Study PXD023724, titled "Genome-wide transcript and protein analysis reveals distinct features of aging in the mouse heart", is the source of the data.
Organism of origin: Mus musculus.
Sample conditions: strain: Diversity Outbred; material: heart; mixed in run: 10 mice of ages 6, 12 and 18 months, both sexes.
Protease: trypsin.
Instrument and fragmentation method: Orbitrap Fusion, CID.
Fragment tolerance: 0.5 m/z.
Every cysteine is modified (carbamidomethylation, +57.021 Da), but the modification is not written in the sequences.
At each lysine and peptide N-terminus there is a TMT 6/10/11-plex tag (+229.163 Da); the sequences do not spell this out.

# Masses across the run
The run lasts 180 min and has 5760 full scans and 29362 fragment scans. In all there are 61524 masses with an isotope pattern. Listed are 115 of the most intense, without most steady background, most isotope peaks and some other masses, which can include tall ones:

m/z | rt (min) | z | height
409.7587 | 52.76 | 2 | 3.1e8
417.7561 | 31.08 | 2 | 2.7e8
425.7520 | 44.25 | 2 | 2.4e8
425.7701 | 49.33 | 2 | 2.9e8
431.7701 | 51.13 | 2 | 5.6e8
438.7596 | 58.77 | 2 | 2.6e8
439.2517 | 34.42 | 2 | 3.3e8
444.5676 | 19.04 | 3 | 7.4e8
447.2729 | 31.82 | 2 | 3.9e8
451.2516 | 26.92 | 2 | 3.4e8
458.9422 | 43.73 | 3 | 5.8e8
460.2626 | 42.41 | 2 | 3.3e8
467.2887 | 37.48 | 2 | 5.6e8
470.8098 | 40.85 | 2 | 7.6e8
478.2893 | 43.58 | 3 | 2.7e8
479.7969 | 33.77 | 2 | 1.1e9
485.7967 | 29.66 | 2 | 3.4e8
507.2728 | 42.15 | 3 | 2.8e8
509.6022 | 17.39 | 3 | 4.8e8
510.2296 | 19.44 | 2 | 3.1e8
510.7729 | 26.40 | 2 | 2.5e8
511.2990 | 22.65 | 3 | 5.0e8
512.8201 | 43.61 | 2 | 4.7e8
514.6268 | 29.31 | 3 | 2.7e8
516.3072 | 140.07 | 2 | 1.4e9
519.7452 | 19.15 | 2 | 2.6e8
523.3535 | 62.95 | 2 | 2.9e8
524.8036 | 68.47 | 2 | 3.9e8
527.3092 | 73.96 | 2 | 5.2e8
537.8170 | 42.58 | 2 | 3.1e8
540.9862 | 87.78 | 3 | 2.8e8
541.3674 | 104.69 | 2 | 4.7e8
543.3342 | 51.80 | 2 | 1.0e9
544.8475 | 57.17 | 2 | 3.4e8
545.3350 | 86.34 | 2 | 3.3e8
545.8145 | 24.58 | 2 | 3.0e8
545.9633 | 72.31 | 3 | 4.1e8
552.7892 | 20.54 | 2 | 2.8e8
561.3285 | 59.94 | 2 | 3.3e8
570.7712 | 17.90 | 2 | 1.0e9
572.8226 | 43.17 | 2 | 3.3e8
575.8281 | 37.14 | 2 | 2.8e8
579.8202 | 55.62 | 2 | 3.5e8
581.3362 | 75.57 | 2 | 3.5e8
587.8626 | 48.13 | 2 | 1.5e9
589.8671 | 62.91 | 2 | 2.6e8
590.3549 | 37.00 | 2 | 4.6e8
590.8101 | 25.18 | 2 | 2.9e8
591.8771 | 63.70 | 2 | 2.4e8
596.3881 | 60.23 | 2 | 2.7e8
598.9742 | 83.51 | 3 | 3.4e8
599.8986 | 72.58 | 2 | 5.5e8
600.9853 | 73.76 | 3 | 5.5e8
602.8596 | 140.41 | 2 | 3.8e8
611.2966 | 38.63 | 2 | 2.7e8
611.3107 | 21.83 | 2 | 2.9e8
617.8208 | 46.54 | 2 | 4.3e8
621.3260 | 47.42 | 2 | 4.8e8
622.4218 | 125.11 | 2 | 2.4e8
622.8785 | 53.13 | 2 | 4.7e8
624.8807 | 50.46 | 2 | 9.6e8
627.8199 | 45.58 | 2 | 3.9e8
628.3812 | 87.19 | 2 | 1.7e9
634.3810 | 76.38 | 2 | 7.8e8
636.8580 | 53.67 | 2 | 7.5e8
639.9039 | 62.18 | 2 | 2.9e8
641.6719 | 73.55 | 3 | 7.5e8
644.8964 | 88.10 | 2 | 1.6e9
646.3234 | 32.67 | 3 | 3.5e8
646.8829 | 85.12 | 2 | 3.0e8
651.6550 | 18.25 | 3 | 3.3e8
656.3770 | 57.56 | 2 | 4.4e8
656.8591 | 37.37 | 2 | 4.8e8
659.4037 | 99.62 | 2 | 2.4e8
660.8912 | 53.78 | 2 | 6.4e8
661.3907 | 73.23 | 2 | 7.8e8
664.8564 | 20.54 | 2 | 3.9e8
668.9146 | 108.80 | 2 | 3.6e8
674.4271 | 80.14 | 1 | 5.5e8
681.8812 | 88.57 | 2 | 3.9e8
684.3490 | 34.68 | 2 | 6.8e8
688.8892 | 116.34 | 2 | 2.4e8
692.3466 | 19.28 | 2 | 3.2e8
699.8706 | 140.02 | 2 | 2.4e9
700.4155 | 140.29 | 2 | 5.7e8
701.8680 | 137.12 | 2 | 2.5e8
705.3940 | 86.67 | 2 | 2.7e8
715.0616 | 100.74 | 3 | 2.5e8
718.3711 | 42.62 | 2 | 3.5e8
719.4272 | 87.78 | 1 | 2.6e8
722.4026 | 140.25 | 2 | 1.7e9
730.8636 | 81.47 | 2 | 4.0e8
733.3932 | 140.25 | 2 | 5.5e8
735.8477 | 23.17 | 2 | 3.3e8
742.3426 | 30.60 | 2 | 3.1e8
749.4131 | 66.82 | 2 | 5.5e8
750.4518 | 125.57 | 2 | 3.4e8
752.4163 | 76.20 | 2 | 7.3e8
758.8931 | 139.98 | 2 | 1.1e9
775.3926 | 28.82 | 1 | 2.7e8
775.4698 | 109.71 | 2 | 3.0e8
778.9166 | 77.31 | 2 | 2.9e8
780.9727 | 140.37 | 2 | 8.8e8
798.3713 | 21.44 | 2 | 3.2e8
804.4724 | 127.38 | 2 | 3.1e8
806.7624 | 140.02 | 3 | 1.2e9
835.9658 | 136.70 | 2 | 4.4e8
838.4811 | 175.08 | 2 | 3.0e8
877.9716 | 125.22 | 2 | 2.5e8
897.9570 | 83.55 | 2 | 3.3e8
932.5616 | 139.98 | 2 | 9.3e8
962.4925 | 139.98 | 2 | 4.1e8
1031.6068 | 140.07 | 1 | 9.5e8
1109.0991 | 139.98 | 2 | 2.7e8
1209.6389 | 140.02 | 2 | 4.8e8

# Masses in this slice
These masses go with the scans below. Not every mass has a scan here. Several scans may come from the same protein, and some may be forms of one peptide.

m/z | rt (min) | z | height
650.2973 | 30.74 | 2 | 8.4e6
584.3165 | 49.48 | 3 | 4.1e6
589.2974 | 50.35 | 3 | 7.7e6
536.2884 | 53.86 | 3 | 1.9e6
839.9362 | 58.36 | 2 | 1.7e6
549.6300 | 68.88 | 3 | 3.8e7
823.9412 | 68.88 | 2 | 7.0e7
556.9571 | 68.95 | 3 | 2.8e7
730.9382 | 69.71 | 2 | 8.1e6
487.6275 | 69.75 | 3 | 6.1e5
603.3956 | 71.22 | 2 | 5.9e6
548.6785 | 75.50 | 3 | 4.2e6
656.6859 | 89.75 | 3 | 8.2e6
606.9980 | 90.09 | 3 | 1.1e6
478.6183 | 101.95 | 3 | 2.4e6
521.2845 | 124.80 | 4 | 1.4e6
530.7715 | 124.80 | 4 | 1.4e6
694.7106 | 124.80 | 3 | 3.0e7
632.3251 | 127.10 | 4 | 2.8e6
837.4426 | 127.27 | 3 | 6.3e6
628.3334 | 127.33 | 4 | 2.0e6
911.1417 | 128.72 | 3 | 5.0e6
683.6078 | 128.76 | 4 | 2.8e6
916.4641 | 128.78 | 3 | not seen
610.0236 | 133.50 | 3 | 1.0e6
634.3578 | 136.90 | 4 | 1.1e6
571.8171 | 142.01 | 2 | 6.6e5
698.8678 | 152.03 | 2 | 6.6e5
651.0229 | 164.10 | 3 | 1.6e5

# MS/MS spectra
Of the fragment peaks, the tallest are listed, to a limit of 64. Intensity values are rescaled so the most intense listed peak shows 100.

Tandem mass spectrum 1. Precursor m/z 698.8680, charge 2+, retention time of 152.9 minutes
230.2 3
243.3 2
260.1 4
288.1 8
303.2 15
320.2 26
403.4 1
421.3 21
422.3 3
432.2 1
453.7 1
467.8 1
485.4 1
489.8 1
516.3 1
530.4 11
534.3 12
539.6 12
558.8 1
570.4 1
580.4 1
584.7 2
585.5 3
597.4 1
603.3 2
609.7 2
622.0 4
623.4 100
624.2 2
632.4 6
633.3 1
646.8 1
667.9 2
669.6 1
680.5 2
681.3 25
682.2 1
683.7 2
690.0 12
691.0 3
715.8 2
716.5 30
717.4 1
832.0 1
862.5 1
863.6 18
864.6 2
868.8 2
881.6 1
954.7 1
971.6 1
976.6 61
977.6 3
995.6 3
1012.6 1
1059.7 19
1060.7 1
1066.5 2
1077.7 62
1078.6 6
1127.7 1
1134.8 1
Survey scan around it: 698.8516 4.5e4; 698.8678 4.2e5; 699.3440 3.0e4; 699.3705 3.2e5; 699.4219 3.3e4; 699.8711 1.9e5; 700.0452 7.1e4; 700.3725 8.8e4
Proposed sequence: TANSIFLTWD
ID confidence: 0.99
Annotation:
y2-NH3 or a1	303.2
y2	320.2
y3	421.3
y3 13C	422.3
y4	534.3
b4-H2O	585.5
b4	603.3
y5	681.3
y5 13C	682.2
parent-H2O++	690.0
b5	716.5
b5 13C	717.4
b6	863.6
b6 13C	864.6
b7	976.6
y8	995.6
b8-H2O	1059.7
y9	1066.5
b8	1077.7
b8 13C	1078.6

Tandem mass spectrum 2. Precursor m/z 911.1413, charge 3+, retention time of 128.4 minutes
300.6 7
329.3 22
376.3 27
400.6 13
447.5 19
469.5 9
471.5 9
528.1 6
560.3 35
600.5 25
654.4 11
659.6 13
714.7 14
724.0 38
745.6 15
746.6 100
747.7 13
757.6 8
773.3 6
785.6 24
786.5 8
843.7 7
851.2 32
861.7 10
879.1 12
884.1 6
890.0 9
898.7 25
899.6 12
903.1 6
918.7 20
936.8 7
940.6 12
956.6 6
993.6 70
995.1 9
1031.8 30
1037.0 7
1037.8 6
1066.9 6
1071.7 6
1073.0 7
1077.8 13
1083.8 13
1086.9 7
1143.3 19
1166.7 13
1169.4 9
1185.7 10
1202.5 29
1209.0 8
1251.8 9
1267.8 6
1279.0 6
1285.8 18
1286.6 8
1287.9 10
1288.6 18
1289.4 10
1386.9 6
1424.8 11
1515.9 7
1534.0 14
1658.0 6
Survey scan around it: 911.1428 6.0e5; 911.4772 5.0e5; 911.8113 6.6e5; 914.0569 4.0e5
Proposed sequence: VAAENAIGQSDYTEIGDSVLAK and a sodium ion in place of a proton (+21.982 Da), position not fixed by the fragments
ID confidence: 0.90
Annotation:
b1	329.3
y1	376.3
y2	447.5
b3	471.5
b4	600.5
b11++	654.4
y4	659.6
b5	714.7
y5	746.6
y5 13C	747.7
a6	757.6
b6	785.6
y6-H2O	843.7
b14++	851.2
y6	861.7
b7	898.7
b7 13C	899.6
y7	918.7
b17++	993.6
y8	1031.8
b18++	1037.0
b19-H2O++	1077.8
b9	1083.8
b19++	1086.9
b20++	1143.3
y20++	1166.7
y21++	1202.5

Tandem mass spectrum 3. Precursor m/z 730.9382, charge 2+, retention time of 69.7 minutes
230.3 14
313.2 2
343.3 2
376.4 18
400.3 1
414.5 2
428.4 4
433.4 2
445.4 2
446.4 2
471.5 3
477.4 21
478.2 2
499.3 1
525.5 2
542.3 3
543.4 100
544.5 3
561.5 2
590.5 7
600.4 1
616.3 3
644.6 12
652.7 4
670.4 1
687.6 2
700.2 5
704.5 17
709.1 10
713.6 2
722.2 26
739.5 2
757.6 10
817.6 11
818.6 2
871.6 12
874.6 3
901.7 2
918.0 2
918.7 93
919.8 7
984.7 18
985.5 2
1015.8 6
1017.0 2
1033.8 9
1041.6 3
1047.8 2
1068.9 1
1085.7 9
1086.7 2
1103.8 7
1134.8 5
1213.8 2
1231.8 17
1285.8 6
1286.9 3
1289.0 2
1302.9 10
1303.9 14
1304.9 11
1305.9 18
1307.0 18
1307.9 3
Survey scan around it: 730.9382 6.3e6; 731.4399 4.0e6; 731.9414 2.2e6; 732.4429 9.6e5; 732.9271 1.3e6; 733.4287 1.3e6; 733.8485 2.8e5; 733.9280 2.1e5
Proposed sequence: PTDTLNITK
ID confidence: 0.99
Annotation:
y1	376.4
a2	400.3
b2	428.4
y2	477.4
y2 13C	478.2
b3	543.4
b3 13C	544.5
y3	590.5
b4	644.6
y4-NH3	687.6
y4	704.5
parent-H2O++	722.2
b5-H2O	739.5
b5	757.6
y5	817.6
y5 13C	818.6
b6	871.6
y6	918.7
y6 13C	919.8
b7	984.7
b7 13C	985.5
y7-H2O	1015.8
y7-H2O 13C	1017.0
y7	1033.8
b8	1085.7
b8 13C	1086.7
y8	1134.8

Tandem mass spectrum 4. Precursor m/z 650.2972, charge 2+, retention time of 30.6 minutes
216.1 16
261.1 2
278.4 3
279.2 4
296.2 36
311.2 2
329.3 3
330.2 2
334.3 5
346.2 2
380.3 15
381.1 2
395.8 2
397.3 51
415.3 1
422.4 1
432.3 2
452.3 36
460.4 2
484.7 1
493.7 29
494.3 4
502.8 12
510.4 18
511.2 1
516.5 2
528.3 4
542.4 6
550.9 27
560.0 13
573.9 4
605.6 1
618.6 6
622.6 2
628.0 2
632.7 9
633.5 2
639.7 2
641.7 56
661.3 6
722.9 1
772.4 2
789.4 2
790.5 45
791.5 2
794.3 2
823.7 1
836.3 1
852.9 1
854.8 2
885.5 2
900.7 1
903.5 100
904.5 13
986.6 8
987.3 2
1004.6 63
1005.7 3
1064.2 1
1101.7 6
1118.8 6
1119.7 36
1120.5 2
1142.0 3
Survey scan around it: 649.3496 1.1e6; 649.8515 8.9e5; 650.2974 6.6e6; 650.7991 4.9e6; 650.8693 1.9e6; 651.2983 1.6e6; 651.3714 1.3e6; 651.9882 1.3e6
Proposed sequence: DDGGSEITNY
ID confidence: 0.99
Annotation:
y2-NH3	279.2
y2	296.2
y3-NH3	380.3
y3-NH3 13C	381.1
y3	397.3
b2	460.4
y4	510.4
y4 13C	511.2
a5	633.5
parent-H2O++	641.7
b5	661.3
b6	790.5
b6 13C	791.5
b7	903.5
b7 13C	904.5
b8-H2O	986.6
b8	1004.6
b8 13C	1005.7
b9-NH3	1101.7
b9	1118.8

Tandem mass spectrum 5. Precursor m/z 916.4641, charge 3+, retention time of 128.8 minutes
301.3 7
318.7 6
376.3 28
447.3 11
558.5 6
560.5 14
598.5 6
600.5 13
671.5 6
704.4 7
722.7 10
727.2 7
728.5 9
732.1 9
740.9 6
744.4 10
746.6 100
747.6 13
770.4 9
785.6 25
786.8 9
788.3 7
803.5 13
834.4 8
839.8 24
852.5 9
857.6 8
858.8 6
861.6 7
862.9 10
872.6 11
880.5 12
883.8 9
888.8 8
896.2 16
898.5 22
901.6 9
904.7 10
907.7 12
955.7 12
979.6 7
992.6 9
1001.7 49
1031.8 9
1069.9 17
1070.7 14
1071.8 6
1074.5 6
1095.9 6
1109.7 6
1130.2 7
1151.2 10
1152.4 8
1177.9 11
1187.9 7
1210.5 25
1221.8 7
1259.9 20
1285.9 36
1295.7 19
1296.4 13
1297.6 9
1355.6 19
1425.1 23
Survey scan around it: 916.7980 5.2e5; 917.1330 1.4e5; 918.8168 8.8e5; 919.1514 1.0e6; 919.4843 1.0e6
Relative to scan 2, this peptide measures about 15.97 Da heavier. Shared peaks include scan 2's b4, b6, b7, y1, y2 and y5. Moved by the same mass, divided by the ion's charge: scan 2's b17++ to 1001.7, b20++ to 1151.2, y21++ to 1210.5.
Proposed sequence: VAAENAIGQSDYTEIGDSVLAK with a calcium ion in place of two protons (+37.947 Da); the site is not settled
ID confidence: 0.90
Annotation:
a1	301.3
y1	376.3
y2	447.3
y3	560.5
b4	600.5
y5-H2O	728.5
y11++	732.1
y5	746.6
y5 13C	747.6
b6	785.6
b6 13C	786.8
b7-H2O	880.5
b7	898.5
b8	955.7
b17-H2O++	992.6
b17++	1001.7
y8	1069.9
y18++	1074.5
y19-H2O++	1130.2
b20++	1151.2
b21-H2O++	1177.9
y21++	1210.5
b11	1285.9

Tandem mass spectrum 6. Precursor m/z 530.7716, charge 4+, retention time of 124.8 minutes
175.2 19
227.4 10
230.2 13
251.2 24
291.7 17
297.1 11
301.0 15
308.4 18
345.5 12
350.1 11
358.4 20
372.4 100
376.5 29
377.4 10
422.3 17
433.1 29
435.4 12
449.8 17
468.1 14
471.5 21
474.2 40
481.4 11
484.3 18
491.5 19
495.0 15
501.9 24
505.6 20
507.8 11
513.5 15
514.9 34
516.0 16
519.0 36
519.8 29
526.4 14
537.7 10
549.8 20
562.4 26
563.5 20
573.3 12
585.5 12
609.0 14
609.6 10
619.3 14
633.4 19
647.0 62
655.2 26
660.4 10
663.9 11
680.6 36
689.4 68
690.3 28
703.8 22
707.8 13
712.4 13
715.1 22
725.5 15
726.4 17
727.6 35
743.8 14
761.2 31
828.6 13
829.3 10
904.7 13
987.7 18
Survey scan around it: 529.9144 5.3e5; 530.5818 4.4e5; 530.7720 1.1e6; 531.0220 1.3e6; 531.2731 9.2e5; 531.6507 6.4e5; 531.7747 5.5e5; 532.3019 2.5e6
Proposed sequence: DRLEPPELILDANMAR with a calcium ion in place of two protons (+37.947 Da) (unlocalised)
ID confidence: 0.90
Annotation:
y1	175.2
b2++	251.2
b4++	372.4
y8++	471.5
y4-NH3	474.2
parent-H2O++++	526.4
y5	562.4
b9++	647.0
y12++	689.4
b10++	703.8
y6	715.1
b4-NH3	726.4

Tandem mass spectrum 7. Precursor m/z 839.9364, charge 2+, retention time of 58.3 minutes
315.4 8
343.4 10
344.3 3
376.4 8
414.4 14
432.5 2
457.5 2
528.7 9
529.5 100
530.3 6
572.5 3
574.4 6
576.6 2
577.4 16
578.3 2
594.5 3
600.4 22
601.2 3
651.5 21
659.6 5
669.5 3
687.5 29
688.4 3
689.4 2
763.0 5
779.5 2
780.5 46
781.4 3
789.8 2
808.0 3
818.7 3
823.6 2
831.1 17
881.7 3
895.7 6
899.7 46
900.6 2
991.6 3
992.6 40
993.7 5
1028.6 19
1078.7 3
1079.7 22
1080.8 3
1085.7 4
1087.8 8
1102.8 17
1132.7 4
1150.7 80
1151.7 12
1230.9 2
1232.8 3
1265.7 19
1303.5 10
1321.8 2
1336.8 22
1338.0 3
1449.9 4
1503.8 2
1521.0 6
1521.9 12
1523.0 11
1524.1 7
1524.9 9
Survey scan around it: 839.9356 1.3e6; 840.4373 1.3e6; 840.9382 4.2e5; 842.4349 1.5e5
Proposed sequence: IADASPDEGW[Dioxidation]K
ID confidence: 0.90
Annotation:
a1	315.4
b1	343.4
y1	376.4
b2	414.4
b3	529.5
b3 13C	530.3
a4	572.5
y2-NH3	577.4
y2-NH3 13C	578.3
y2	594.5
b4	600.4
b4 13C	601.2
y3	651.5
a5	659.6
b5-H2O	669.5
b5	687.5
b5 13C	688.4
y4	780.5
y4 13C	781.4
parent-H2O++	831.1
b7-H2O	881.7
y5	895.7
b7	899.7
b7 13C	900.6
y6	992.6
y6 13C	993.7
b8	1028.6
y7	1079.7
y7 13C	1080.8
b9	1085.7
y8-H2O	1132.7
y8	1150.7
y8 13C	1151.7
y9	1265.7
y10	1336.8
y10 13C	1338.0

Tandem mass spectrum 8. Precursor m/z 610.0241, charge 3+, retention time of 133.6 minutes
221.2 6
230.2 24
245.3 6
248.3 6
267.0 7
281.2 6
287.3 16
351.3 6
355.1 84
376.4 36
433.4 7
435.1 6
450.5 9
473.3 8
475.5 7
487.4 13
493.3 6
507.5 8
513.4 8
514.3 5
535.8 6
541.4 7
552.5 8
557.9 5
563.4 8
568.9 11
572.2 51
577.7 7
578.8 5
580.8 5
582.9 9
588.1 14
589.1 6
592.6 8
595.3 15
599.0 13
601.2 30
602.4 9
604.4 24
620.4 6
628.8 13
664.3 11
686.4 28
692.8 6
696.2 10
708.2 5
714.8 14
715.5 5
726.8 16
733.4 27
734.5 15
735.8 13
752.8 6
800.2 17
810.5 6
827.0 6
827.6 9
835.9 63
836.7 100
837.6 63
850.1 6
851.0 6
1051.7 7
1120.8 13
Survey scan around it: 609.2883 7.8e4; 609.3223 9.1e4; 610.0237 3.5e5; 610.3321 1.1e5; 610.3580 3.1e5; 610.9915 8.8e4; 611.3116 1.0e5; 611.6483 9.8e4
Proposed sequence: no confident match

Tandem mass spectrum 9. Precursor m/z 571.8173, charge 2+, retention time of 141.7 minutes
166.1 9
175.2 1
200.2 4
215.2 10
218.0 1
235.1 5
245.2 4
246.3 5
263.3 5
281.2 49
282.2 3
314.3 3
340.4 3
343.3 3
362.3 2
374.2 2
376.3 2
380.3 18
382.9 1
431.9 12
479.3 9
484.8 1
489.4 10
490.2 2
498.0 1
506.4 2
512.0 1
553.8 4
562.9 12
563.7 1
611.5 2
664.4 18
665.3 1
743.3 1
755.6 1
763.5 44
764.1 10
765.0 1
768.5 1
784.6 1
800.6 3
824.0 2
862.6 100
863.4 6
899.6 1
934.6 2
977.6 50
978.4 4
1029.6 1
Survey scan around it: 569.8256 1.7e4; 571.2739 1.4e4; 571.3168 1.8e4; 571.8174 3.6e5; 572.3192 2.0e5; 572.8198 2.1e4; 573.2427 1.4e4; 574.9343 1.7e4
Proposed sequence: ITGYVVDF
ID confidence: 0.99
Annotation:
y1	166.1
y2-H2O	263.3
y2	281.2
b1	343.3
y3	380.3
y4	479.3
parent-H2O++	562.9
b4	664.4
b4 13C	665.3
b5	763.5
y7	800.6
b6	862.6
b7	977.6

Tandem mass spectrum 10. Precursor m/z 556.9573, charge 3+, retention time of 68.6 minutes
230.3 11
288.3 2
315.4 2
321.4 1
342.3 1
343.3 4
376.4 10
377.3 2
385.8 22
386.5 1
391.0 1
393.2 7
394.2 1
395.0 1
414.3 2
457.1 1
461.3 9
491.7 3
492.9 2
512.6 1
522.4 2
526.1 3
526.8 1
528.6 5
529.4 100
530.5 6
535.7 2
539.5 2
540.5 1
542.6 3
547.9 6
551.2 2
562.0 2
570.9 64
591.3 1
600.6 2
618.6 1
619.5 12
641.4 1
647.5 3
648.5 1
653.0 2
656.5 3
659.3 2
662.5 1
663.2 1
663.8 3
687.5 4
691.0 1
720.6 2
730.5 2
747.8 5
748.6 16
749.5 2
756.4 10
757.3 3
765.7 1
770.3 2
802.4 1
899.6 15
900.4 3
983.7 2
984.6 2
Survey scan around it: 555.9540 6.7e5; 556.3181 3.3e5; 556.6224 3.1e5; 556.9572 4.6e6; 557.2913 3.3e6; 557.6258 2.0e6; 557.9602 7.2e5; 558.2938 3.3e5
Proposed sequence: unknown

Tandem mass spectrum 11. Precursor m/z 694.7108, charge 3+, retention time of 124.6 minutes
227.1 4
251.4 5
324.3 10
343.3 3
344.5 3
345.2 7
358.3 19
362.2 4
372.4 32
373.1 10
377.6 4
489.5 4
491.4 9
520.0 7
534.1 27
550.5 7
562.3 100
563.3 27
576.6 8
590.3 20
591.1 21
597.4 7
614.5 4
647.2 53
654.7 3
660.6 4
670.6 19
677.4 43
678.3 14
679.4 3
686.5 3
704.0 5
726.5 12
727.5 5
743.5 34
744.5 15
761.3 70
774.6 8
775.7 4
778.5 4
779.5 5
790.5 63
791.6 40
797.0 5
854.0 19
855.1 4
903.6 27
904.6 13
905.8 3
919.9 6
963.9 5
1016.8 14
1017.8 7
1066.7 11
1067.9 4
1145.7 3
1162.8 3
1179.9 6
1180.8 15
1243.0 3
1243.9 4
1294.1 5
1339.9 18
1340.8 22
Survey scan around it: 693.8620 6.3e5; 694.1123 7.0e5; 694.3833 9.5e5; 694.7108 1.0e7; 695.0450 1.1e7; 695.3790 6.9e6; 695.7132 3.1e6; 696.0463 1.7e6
Compared with scan 6, the neutral mass is about 37.95 Da lighter. Recurring here: that scan's b2++, b4++, b9++ and y5. Moved by the same mass, divided by the ion's charge: that scan's y6 to 677.4, y12++ to 670.6.
Proposed sequence: DRLEPPELILDANMAR
ID confidence: 0.99
Annotation:
b2++	251.4
b1	345.2
b4++	372.4
y4	491.4
b7++	534.1
y5	562.3
y5 13C	563.3
b8++	590.3
b3-NH3	597.4
b3	614.5
b9++	647.2
y12++	670.6
y6	677.4
y6 13C	678.3
b4	743.5
b4 13C	744.5
b11++	761.3
y7	790.5
y8	903.6
y8 13C	904.6
b7	1066.7
y10	1145.7
b8	1179.9
y12	1339.9

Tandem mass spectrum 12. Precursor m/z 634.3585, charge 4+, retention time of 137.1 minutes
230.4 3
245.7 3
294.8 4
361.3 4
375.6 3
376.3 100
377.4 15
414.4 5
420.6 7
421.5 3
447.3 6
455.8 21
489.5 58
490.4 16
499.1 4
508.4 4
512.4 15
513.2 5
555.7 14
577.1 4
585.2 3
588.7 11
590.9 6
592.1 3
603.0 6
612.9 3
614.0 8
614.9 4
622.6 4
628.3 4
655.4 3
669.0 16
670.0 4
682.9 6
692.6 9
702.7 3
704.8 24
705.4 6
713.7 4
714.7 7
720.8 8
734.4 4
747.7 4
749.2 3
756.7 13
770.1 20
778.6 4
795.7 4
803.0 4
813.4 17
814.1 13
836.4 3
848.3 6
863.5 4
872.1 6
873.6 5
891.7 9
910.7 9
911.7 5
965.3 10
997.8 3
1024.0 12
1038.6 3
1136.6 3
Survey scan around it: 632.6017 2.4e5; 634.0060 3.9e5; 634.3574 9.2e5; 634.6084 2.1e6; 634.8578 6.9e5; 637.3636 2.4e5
Proposed sequence: ALPQEAAIETTAISSSM[Oxidation]VIK
ID confidence: 0.99
Annotation:
y1	376.3
y1 13C	377.4
b2	414.4
y2	489.5
y2 13C	490.4
y8++	555.7
y3	588.7
b4-NH3	622.6
b11-H2O++	669.0
b12-H2O++	704.8
b12++	713.7
y12++	756.7
b13++	770.1
y13++	813.4
y6-H2O or b16-H2O++	891.7
b7	910.7
b7 13C	911.7
b17-H2O++	965.3
b18++ or b8	1024.0

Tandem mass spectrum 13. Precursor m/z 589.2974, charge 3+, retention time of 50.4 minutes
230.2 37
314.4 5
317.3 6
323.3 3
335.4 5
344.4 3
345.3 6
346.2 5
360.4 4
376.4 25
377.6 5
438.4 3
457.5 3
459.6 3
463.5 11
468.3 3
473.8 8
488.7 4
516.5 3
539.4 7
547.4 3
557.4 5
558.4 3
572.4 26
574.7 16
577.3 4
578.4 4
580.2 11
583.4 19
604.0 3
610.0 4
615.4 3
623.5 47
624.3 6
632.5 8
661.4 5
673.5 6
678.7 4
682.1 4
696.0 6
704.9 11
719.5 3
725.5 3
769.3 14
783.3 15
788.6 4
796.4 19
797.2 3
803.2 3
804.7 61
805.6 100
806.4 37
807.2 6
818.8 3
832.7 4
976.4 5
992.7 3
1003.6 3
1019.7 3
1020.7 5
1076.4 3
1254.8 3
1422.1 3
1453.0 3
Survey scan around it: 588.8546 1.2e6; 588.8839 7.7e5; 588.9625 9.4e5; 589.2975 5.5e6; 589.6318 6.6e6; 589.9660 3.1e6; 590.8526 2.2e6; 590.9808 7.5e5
Proposed sequence: SWSTVTTECSK and a sodium ion in place of a proton (+21.982 Da), position not fixed by the fragments
ID confidence: 0.90
Annotation:
b1	317.3
y1	376.4
y5++	438.4
y2	463.5
b8++ or b3-H2O	572.4
y8-H2O++ or y8-NH3++	580.2
parent-H2O+++	583.4
y3	623.5
y3 13C	624.3
y9++	632.5
b4-H2O	673.5
b10++	696.0
y10++	725.5
b7	992.7

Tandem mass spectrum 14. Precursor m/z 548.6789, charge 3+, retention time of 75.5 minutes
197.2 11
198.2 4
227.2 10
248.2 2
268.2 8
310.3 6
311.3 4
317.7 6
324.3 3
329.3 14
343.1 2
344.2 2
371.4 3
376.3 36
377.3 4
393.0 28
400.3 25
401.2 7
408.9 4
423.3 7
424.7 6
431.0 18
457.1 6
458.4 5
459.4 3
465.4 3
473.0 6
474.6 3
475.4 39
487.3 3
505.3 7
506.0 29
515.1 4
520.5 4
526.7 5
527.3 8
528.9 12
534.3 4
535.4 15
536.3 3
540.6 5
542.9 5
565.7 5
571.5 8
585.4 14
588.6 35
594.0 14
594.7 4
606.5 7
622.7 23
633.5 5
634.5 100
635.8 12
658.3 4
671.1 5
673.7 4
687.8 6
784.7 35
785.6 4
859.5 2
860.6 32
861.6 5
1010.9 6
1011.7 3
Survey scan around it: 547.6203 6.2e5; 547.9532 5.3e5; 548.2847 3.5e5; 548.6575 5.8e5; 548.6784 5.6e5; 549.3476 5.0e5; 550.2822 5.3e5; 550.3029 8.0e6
Proposed sequence: PAHVPEPVLVK
ID confidence: 0.99
Annotation:
b3++	268.2
y1	376.3
y1 13C	377.3
y5++	393.0
b6++	431.0
y2-NH3	458.4
y2	475.4
y7++	506.0
b8++	528.9
b3	535.4
b3 13C	536.3
y3-NH3	571.5
b9++	585.4
y3	588.6
a4	606.5
b4	634.5
y5	784.7
y5 13C	785.6
b6	860.6
b6 13C	861.6

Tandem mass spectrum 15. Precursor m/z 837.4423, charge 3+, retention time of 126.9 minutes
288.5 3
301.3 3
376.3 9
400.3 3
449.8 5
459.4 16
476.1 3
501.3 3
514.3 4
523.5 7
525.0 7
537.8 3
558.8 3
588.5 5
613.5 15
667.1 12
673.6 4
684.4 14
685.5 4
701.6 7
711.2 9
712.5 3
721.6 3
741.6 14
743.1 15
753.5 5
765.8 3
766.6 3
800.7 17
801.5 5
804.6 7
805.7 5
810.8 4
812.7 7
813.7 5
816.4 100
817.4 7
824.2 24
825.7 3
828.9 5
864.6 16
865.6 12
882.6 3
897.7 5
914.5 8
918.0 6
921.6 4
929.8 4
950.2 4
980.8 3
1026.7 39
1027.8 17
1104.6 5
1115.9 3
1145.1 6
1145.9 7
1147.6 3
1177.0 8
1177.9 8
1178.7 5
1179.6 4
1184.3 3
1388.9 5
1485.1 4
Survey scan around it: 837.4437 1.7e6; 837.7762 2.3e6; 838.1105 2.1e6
Proposed sequence: AVNVAGVGEPGEVTDVIEM[Oxidation]K + a sodium ion in place of a proton (+21.982 Da) (site open)
ID confidence: 0.90
Annotation:
b1	301.3
y1	376.3
b2	400.3
y6++	501.3
b3	514.3
y2	523.5
b4	613.5
b5	684.4
b5 13C	685.5
b6	741.6
y11++	743.1
b15++	824.2
y5	864.6
b8	897.7
b9	1026.7
b9 13C	1027.8

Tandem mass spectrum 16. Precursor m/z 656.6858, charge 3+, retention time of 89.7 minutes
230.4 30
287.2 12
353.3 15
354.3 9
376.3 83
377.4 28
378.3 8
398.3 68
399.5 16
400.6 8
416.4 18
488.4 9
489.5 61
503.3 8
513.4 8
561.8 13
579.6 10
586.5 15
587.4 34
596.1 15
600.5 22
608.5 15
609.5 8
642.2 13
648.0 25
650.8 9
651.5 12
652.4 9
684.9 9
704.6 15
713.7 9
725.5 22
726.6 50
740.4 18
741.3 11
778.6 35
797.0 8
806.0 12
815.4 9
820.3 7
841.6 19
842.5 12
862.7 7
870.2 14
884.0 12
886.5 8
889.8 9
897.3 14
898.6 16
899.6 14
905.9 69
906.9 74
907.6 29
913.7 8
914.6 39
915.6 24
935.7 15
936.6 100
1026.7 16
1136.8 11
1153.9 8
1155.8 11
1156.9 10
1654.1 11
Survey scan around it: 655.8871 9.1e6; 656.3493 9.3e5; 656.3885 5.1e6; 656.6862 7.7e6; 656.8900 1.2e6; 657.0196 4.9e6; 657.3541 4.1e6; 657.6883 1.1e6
Proposed sequence: GEALLQTPECEIK with a sodium ion in place of a proton (+21.982 Da); the site is not settled
ID confidence: 0.90
Annotation:
y1	376.3
y1 13C	377.4
b2-H2O	398.3
b2-H2O 13C	399.5
b2	416.4
y2	489.5
b9++	596.1
b4	600.5
parent-H2O+++	650.8
y9++	684.9
b11++	740.4
y4	778.6
b12++	797.0
b6 or y12++	841.6
y6	1026.7

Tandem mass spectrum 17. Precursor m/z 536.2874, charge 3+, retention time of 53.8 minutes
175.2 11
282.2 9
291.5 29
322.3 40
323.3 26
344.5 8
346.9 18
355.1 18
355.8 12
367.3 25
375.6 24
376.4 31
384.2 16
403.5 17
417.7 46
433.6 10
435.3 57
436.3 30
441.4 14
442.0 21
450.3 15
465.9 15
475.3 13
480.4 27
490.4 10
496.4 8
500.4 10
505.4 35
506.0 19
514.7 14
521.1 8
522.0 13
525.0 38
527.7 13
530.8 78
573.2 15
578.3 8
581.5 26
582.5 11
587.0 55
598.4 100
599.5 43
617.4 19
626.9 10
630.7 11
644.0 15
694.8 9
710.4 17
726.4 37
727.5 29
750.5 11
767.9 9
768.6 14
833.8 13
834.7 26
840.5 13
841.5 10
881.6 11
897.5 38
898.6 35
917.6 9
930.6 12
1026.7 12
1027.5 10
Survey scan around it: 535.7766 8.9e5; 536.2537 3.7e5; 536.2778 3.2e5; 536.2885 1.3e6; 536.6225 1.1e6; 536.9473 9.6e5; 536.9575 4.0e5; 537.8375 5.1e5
Proposed sequence: HLTEGNQYLFR
ID confidence: 0.99
Annotation:
y1	175.2
b3++	291.5
y2	322.3
b1	367.3
y3	435.3
b6++	441.4
b2	480.4
b7-H2O++	496.4
b7++	505.4
b3	581.5
b3 13C	582.5
b8++	587.0
y4	598.4
y4 13C	599.5
b4	710.4
y5	726.4
y6	840.5
b6	881.6
y7	897.5
y8	1026.7
y8 13C	1027.5

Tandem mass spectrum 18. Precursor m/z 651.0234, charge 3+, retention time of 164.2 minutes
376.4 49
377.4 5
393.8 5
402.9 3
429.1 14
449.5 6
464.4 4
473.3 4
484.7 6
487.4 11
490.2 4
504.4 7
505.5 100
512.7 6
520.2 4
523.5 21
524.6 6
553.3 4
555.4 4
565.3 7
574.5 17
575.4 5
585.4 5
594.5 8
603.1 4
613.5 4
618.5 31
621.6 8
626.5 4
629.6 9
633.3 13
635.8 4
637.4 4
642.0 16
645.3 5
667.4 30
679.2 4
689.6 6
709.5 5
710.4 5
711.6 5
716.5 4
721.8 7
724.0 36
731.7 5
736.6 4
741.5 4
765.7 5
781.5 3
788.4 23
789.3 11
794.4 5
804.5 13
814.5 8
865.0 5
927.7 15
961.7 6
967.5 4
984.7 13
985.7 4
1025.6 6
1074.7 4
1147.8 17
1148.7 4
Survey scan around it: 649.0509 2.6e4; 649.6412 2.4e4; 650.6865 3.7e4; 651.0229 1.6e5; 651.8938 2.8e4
Proposed sequence: DN[Deamidated]GSPILGYWLEK
ID confidence: 0.55
Alternatives: other, 0.45
Annotation:
y1	376.4
y1 13C	377.4
y2-H2O	487.4
y2	505.5
b9++	574.5
y3	618.5
b10++	667.4
b11++	724.0
b12++	788.4
y4	804.5
b6	814.5
b7	927.7
b8	984.7
b8 13C	985.7
b9	1147.8
b9 13C	1148.7

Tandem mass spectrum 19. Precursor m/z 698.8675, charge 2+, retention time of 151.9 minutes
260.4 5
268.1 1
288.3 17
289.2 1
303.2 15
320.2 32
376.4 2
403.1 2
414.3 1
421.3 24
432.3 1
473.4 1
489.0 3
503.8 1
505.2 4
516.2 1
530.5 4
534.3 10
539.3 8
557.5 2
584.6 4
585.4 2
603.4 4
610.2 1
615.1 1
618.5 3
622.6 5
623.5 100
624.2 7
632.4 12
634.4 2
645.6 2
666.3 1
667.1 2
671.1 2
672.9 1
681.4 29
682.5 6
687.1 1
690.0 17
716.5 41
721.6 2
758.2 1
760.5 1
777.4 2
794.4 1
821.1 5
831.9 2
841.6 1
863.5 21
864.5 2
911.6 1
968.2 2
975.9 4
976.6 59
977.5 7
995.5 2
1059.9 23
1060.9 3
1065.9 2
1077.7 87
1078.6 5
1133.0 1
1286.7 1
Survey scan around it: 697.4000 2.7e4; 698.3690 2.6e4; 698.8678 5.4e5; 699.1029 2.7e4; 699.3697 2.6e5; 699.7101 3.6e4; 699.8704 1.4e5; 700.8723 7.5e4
Same precursor as scan 1. The peaks in common include that scan's b5, b6, b7, b8, y2, y3, y4 and y5.
Proposed sequence: TANSIFLTWD
ID confidence: 0.99
Annotation:
a1	303.2
y2	320.2
y3	421.3
y4	534.3
b4	603.4
y5	681.4
y5 13C	682.5
parent-H2O++	690.0
b5	716.5
b6	863.5
b6 13C	864.5
b7	976.6
b8	1077.7
b8 13C	1078.6

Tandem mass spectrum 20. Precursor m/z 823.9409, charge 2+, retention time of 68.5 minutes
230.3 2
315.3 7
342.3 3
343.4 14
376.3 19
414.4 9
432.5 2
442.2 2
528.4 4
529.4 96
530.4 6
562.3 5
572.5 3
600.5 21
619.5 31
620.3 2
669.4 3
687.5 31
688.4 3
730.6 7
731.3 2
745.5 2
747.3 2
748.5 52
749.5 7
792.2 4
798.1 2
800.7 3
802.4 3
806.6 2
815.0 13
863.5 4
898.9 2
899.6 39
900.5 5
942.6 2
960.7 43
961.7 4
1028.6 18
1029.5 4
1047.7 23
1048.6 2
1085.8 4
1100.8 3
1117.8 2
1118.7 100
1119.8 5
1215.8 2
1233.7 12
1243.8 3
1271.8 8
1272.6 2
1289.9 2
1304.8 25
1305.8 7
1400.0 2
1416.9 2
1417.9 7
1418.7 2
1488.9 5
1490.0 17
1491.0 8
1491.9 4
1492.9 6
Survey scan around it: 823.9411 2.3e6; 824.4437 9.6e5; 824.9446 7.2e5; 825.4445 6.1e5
Compared with scan 7, the neutral mass is about 31.99 Da lighter. The peaks in common include that scan's b2, b3, b4, b5, b7, b8, b9 and y1. Shifted by that mass: that scan's y3 to 619.5, y4 to 748.5, y5 to 863.5, y6 to 960.7, y7 to 1047.7.
Proposed sequence: IADASPDEGWK
ID confidence: 0.99
Annotation:
a1	315.3
b1	343.4
y1	376.3
b2	414.4
b3	529.4
b3 13C	530.4
a4	572.5
b4	600.5
y3	619.5
y3 13C	620.3
b5-H2O	669.4
b5	687.5
b5 13C	688.4
y4-H2O	730.6
y4	748.5
y4 13C	749.5
parent-H2O++	815.0
y5	863.5
b7	899.6
b7 13C	900.5
y6-H2O	942.6
y6	960.7
y6 13C	961.7
b8	1028.6
b8 13C	1029.5
y7	1047.7
y7 13C	1048.6
b9	1085.8
y8	1118.7
y8 13C	1119.8
y9-H2O	1215.8
y9	1233.7
a10	1243.8
b10	1271.8
y10	1304.8
y10 13C	1305.8

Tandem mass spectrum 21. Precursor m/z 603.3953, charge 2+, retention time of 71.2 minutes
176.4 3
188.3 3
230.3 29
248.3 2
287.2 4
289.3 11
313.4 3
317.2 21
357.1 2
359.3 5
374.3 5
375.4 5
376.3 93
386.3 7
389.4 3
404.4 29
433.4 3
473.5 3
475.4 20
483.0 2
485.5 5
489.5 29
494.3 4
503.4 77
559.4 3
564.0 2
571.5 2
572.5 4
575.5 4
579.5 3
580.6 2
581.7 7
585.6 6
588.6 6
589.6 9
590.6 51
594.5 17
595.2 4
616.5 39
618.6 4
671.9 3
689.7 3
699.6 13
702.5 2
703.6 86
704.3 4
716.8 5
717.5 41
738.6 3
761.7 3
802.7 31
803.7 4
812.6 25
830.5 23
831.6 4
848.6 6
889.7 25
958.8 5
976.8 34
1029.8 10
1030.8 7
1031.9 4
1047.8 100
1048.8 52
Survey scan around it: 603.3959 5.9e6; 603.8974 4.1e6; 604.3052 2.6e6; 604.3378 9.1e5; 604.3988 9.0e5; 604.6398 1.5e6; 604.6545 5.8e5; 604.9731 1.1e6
Proposed sequence: SSVLTIK
ID confidence: 0.99
Annotation:
a1	289.3
b1	317.2
y1 or a2	376.3
b2-H2O	386.3
b2	404.4
a3	475.4
b3-H2O	485.5
y2	489.5
b3	503.4
y3-H2O	572.5
y3	590.6
parent-H2O++	594.5
b4	616.5
b5-H2O	699.6
y4	703.6
b5	717.5
y5	802.7
y5 13C	803.7
b6-H2O	812.6
b6	830.5
b6 13C	831.6
y6	889.7

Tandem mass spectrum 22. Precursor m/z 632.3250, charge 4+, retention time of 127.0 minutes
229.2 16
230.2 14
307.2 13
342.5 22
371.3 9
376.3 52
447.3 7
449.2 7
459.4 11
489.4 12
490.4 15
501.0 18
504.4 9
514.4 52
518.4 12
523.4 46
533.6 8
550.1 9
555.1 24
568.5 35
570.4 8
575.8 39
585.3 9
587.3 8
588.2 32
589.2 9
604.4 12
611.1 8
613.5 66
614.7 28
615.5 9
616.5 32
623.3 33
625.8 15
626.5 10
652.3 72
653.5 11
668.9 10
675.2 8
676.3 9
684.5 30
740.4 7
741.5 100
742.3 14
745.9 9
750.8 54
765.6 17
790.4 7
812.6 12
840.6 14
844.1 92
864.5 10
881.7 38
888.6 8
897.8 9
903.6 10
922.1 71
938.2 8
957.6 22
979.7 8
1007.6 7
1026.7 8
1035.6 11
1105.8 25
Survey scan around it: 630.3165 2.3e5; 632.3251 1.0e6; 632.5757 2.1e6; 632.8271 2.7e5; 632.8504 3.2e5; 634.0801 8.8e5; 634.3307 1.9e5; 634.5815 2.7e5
Against scan 15, the neutral mass is about 15.97 Da heavier. Recurring here: scan 15's b3, b4, b5, b6, b9, y1, y2 and y5. Moved by the same mass, divided by the ion's charge: that scan's y11++ to 750.8.
Proposed sequence: AVNVAGVGEPGEVTDVIEM[Oxidation]K and a calcium ion in place of two protons (+37.947 Da), position not fixed by the fragments
ID confidence: 0.90
Annotation:
y1	376.3
y6++	490.4
b3	514.4
y2	523.4
b4	613.5
y3	652.3
y3 13C	653.5
b5	684.5
b6	741.5
b6 13C	742.3
y11++	750.8
y4 or b14-H2O++	765.6
a7	812.6
b7	840.6
y13++	844.1
y5	864.5
b16++	881.7
y15++	922.1
b17++	938.2
y16++	957.6
y6	979.7
b9	1026.7

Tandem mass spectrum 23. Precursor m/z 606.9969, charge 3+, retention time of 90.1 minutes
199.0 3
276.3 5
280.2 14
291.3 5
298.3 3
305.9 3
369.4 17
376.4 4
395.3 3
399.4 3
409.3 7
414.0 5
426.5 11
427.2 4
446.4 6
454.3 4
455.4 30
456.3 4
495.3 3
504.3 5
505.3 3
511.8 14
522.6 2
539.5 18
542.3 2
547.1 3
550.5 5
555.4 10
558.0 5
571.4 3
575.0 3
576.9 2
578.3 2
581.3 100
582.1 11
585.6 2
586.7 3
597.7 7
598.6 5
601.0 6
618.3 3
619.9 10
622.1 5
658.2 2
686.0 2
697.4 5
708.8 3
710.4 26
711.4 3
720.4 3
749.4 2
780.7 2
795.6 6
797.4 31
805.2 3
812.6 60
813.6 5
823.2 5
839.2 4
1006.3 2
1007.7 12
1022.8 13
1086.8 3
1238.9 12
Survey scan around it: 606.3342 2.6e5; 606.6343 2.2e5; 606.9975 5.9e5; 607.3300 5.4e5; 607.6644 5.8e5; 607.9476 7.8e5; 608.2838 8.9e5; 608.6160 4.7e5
Proposed sequence: PVLASDPLSEPDPPR
ID confidence: 0.99
Annotation:
y5++	291.3
y3	369.4
y7++	399.4
b2	426.5
b7++	455.4
y9++	504.3
b8++	511.8
b3	539.5
b9++	555.4
y5	581.3
b10++	619.9
y6	710.4
y6 13C	711.4
y7	797.4
b6	812.6
b6 13C	813.6
b14++	823.2
y9	1007.7
b8	1022.8
b10	1238.9

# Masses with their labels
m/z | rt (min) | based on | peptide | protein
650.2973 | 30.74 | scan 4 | DDGGSEITNY | Ttn
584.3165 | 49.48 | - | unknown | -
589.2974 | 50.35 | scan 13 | SWSTVTTECSK with a sodium ion in place of a proton (+21.982 Da) (unlocalised) | Ttn
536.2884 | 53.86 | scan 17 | HLTEGNQYLFR | Ttn
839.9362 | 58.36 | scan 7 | IADASPDEGW[Dioxidation]K | Ttn
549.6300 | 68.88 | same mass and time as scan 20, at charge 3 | IADASPDEGWK | Ttn
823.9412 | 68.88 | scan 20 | IADASPDEGWK | Ttn
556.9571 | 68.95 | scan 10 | unknown | -
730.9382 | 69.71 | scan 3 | PTDTLNITK | Ttn
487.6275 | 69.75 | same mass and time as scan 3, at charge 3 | PTDTLNITK | Ttn
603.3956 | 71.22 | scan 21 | SSVLTIK | Ttn
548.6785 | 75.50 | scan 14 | PAHVPEPVLVK | Ttn
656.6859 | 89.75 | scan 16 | GEALLQTPECEIK and a sodium ion in place of a proton (+21.982 Da), position not fixed by the fragments | Ttn
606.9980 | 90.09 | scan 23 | PVLASDPLSEPDPPR | Ttn
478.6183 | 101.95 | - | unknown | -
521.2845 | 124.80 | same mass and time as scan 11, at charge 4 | DRLEPPELILDANMAR | Ttn
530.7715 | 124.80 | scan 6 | DRLEPPELILDANMAR and a calcium ion in place of two protons (+37.947 Da), position not fixed by the fragments | Ttn
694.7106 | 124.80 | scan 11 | DRLEPPELILDANMAR | Ttn
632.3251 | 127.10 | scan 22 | AVNVAGVGEPGEVTDVIEM[Oxidation]K + a calcium ion in place of two protons (+37.947 Da) (site open) | Ttn
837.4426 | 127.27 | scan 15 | AVNVAGVGEPGEVTDVIEM[Oxidation]K plus a sodium ion in place of a proton (+21.982 Da), site not determined | Ttn
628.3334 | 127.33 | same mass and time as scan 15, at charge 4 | AVNVAGVGEPGEVTDVIEM[Oxidation]K with a sodium ion in place of a proton (+21.982 Da) (unlocalised) | Ttn
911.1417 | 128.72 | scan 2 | VAAENAIGQSDYTEIGDSVLAK, carrying a sodium ion in place of a proton (+21.982 Da) at an undetermined site | Ttn
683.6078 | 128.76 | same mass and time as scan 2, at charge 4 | VAAENAIGQSDYTEIGDSVLAK with a sodium ion in place of a proton (+21.982 Da) (unlocalised) | Ttn
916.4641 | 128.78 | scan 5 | VAAENAIGQSDYTEIGDSVLAK with a calcium ion in place of two protons (+37.947 Da); the site is not settled | Ttn
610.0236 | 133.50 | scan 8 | unknown | -
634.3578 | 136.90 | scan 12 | ALPQEAAIETTAISSSM[Oxidation]VIK | Ttn
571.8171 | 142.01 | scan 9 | ITGYVVDF | Ttn
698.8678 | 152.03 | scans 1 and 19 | TANSIFLTWD | Ttn
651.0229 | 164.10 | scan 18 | DN[Deamidated]GSPILGYWLEK (uncertain) | Ttn, if the peptide is right

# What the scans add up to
- Scans 1, 2, 3, 4, 5, 6, 7, 9, 11, 12, 13, 14, 15, 16, 17, 19, 20, 21, 22 and 23: 15 peptides of Titin (Ttn, A2ASS6). These scans cover residues 13932-13944, 15389-15398, 15946-15967, 17231-17239, 18286-18305, 18353-18372, 18727-18736, 18989-19015, 19161-19171, 19354-19360, 20328-20338, 20578-20592, 21621-21631 and 21704-21711 of its 35213 residues. Scan 18 may belong here too.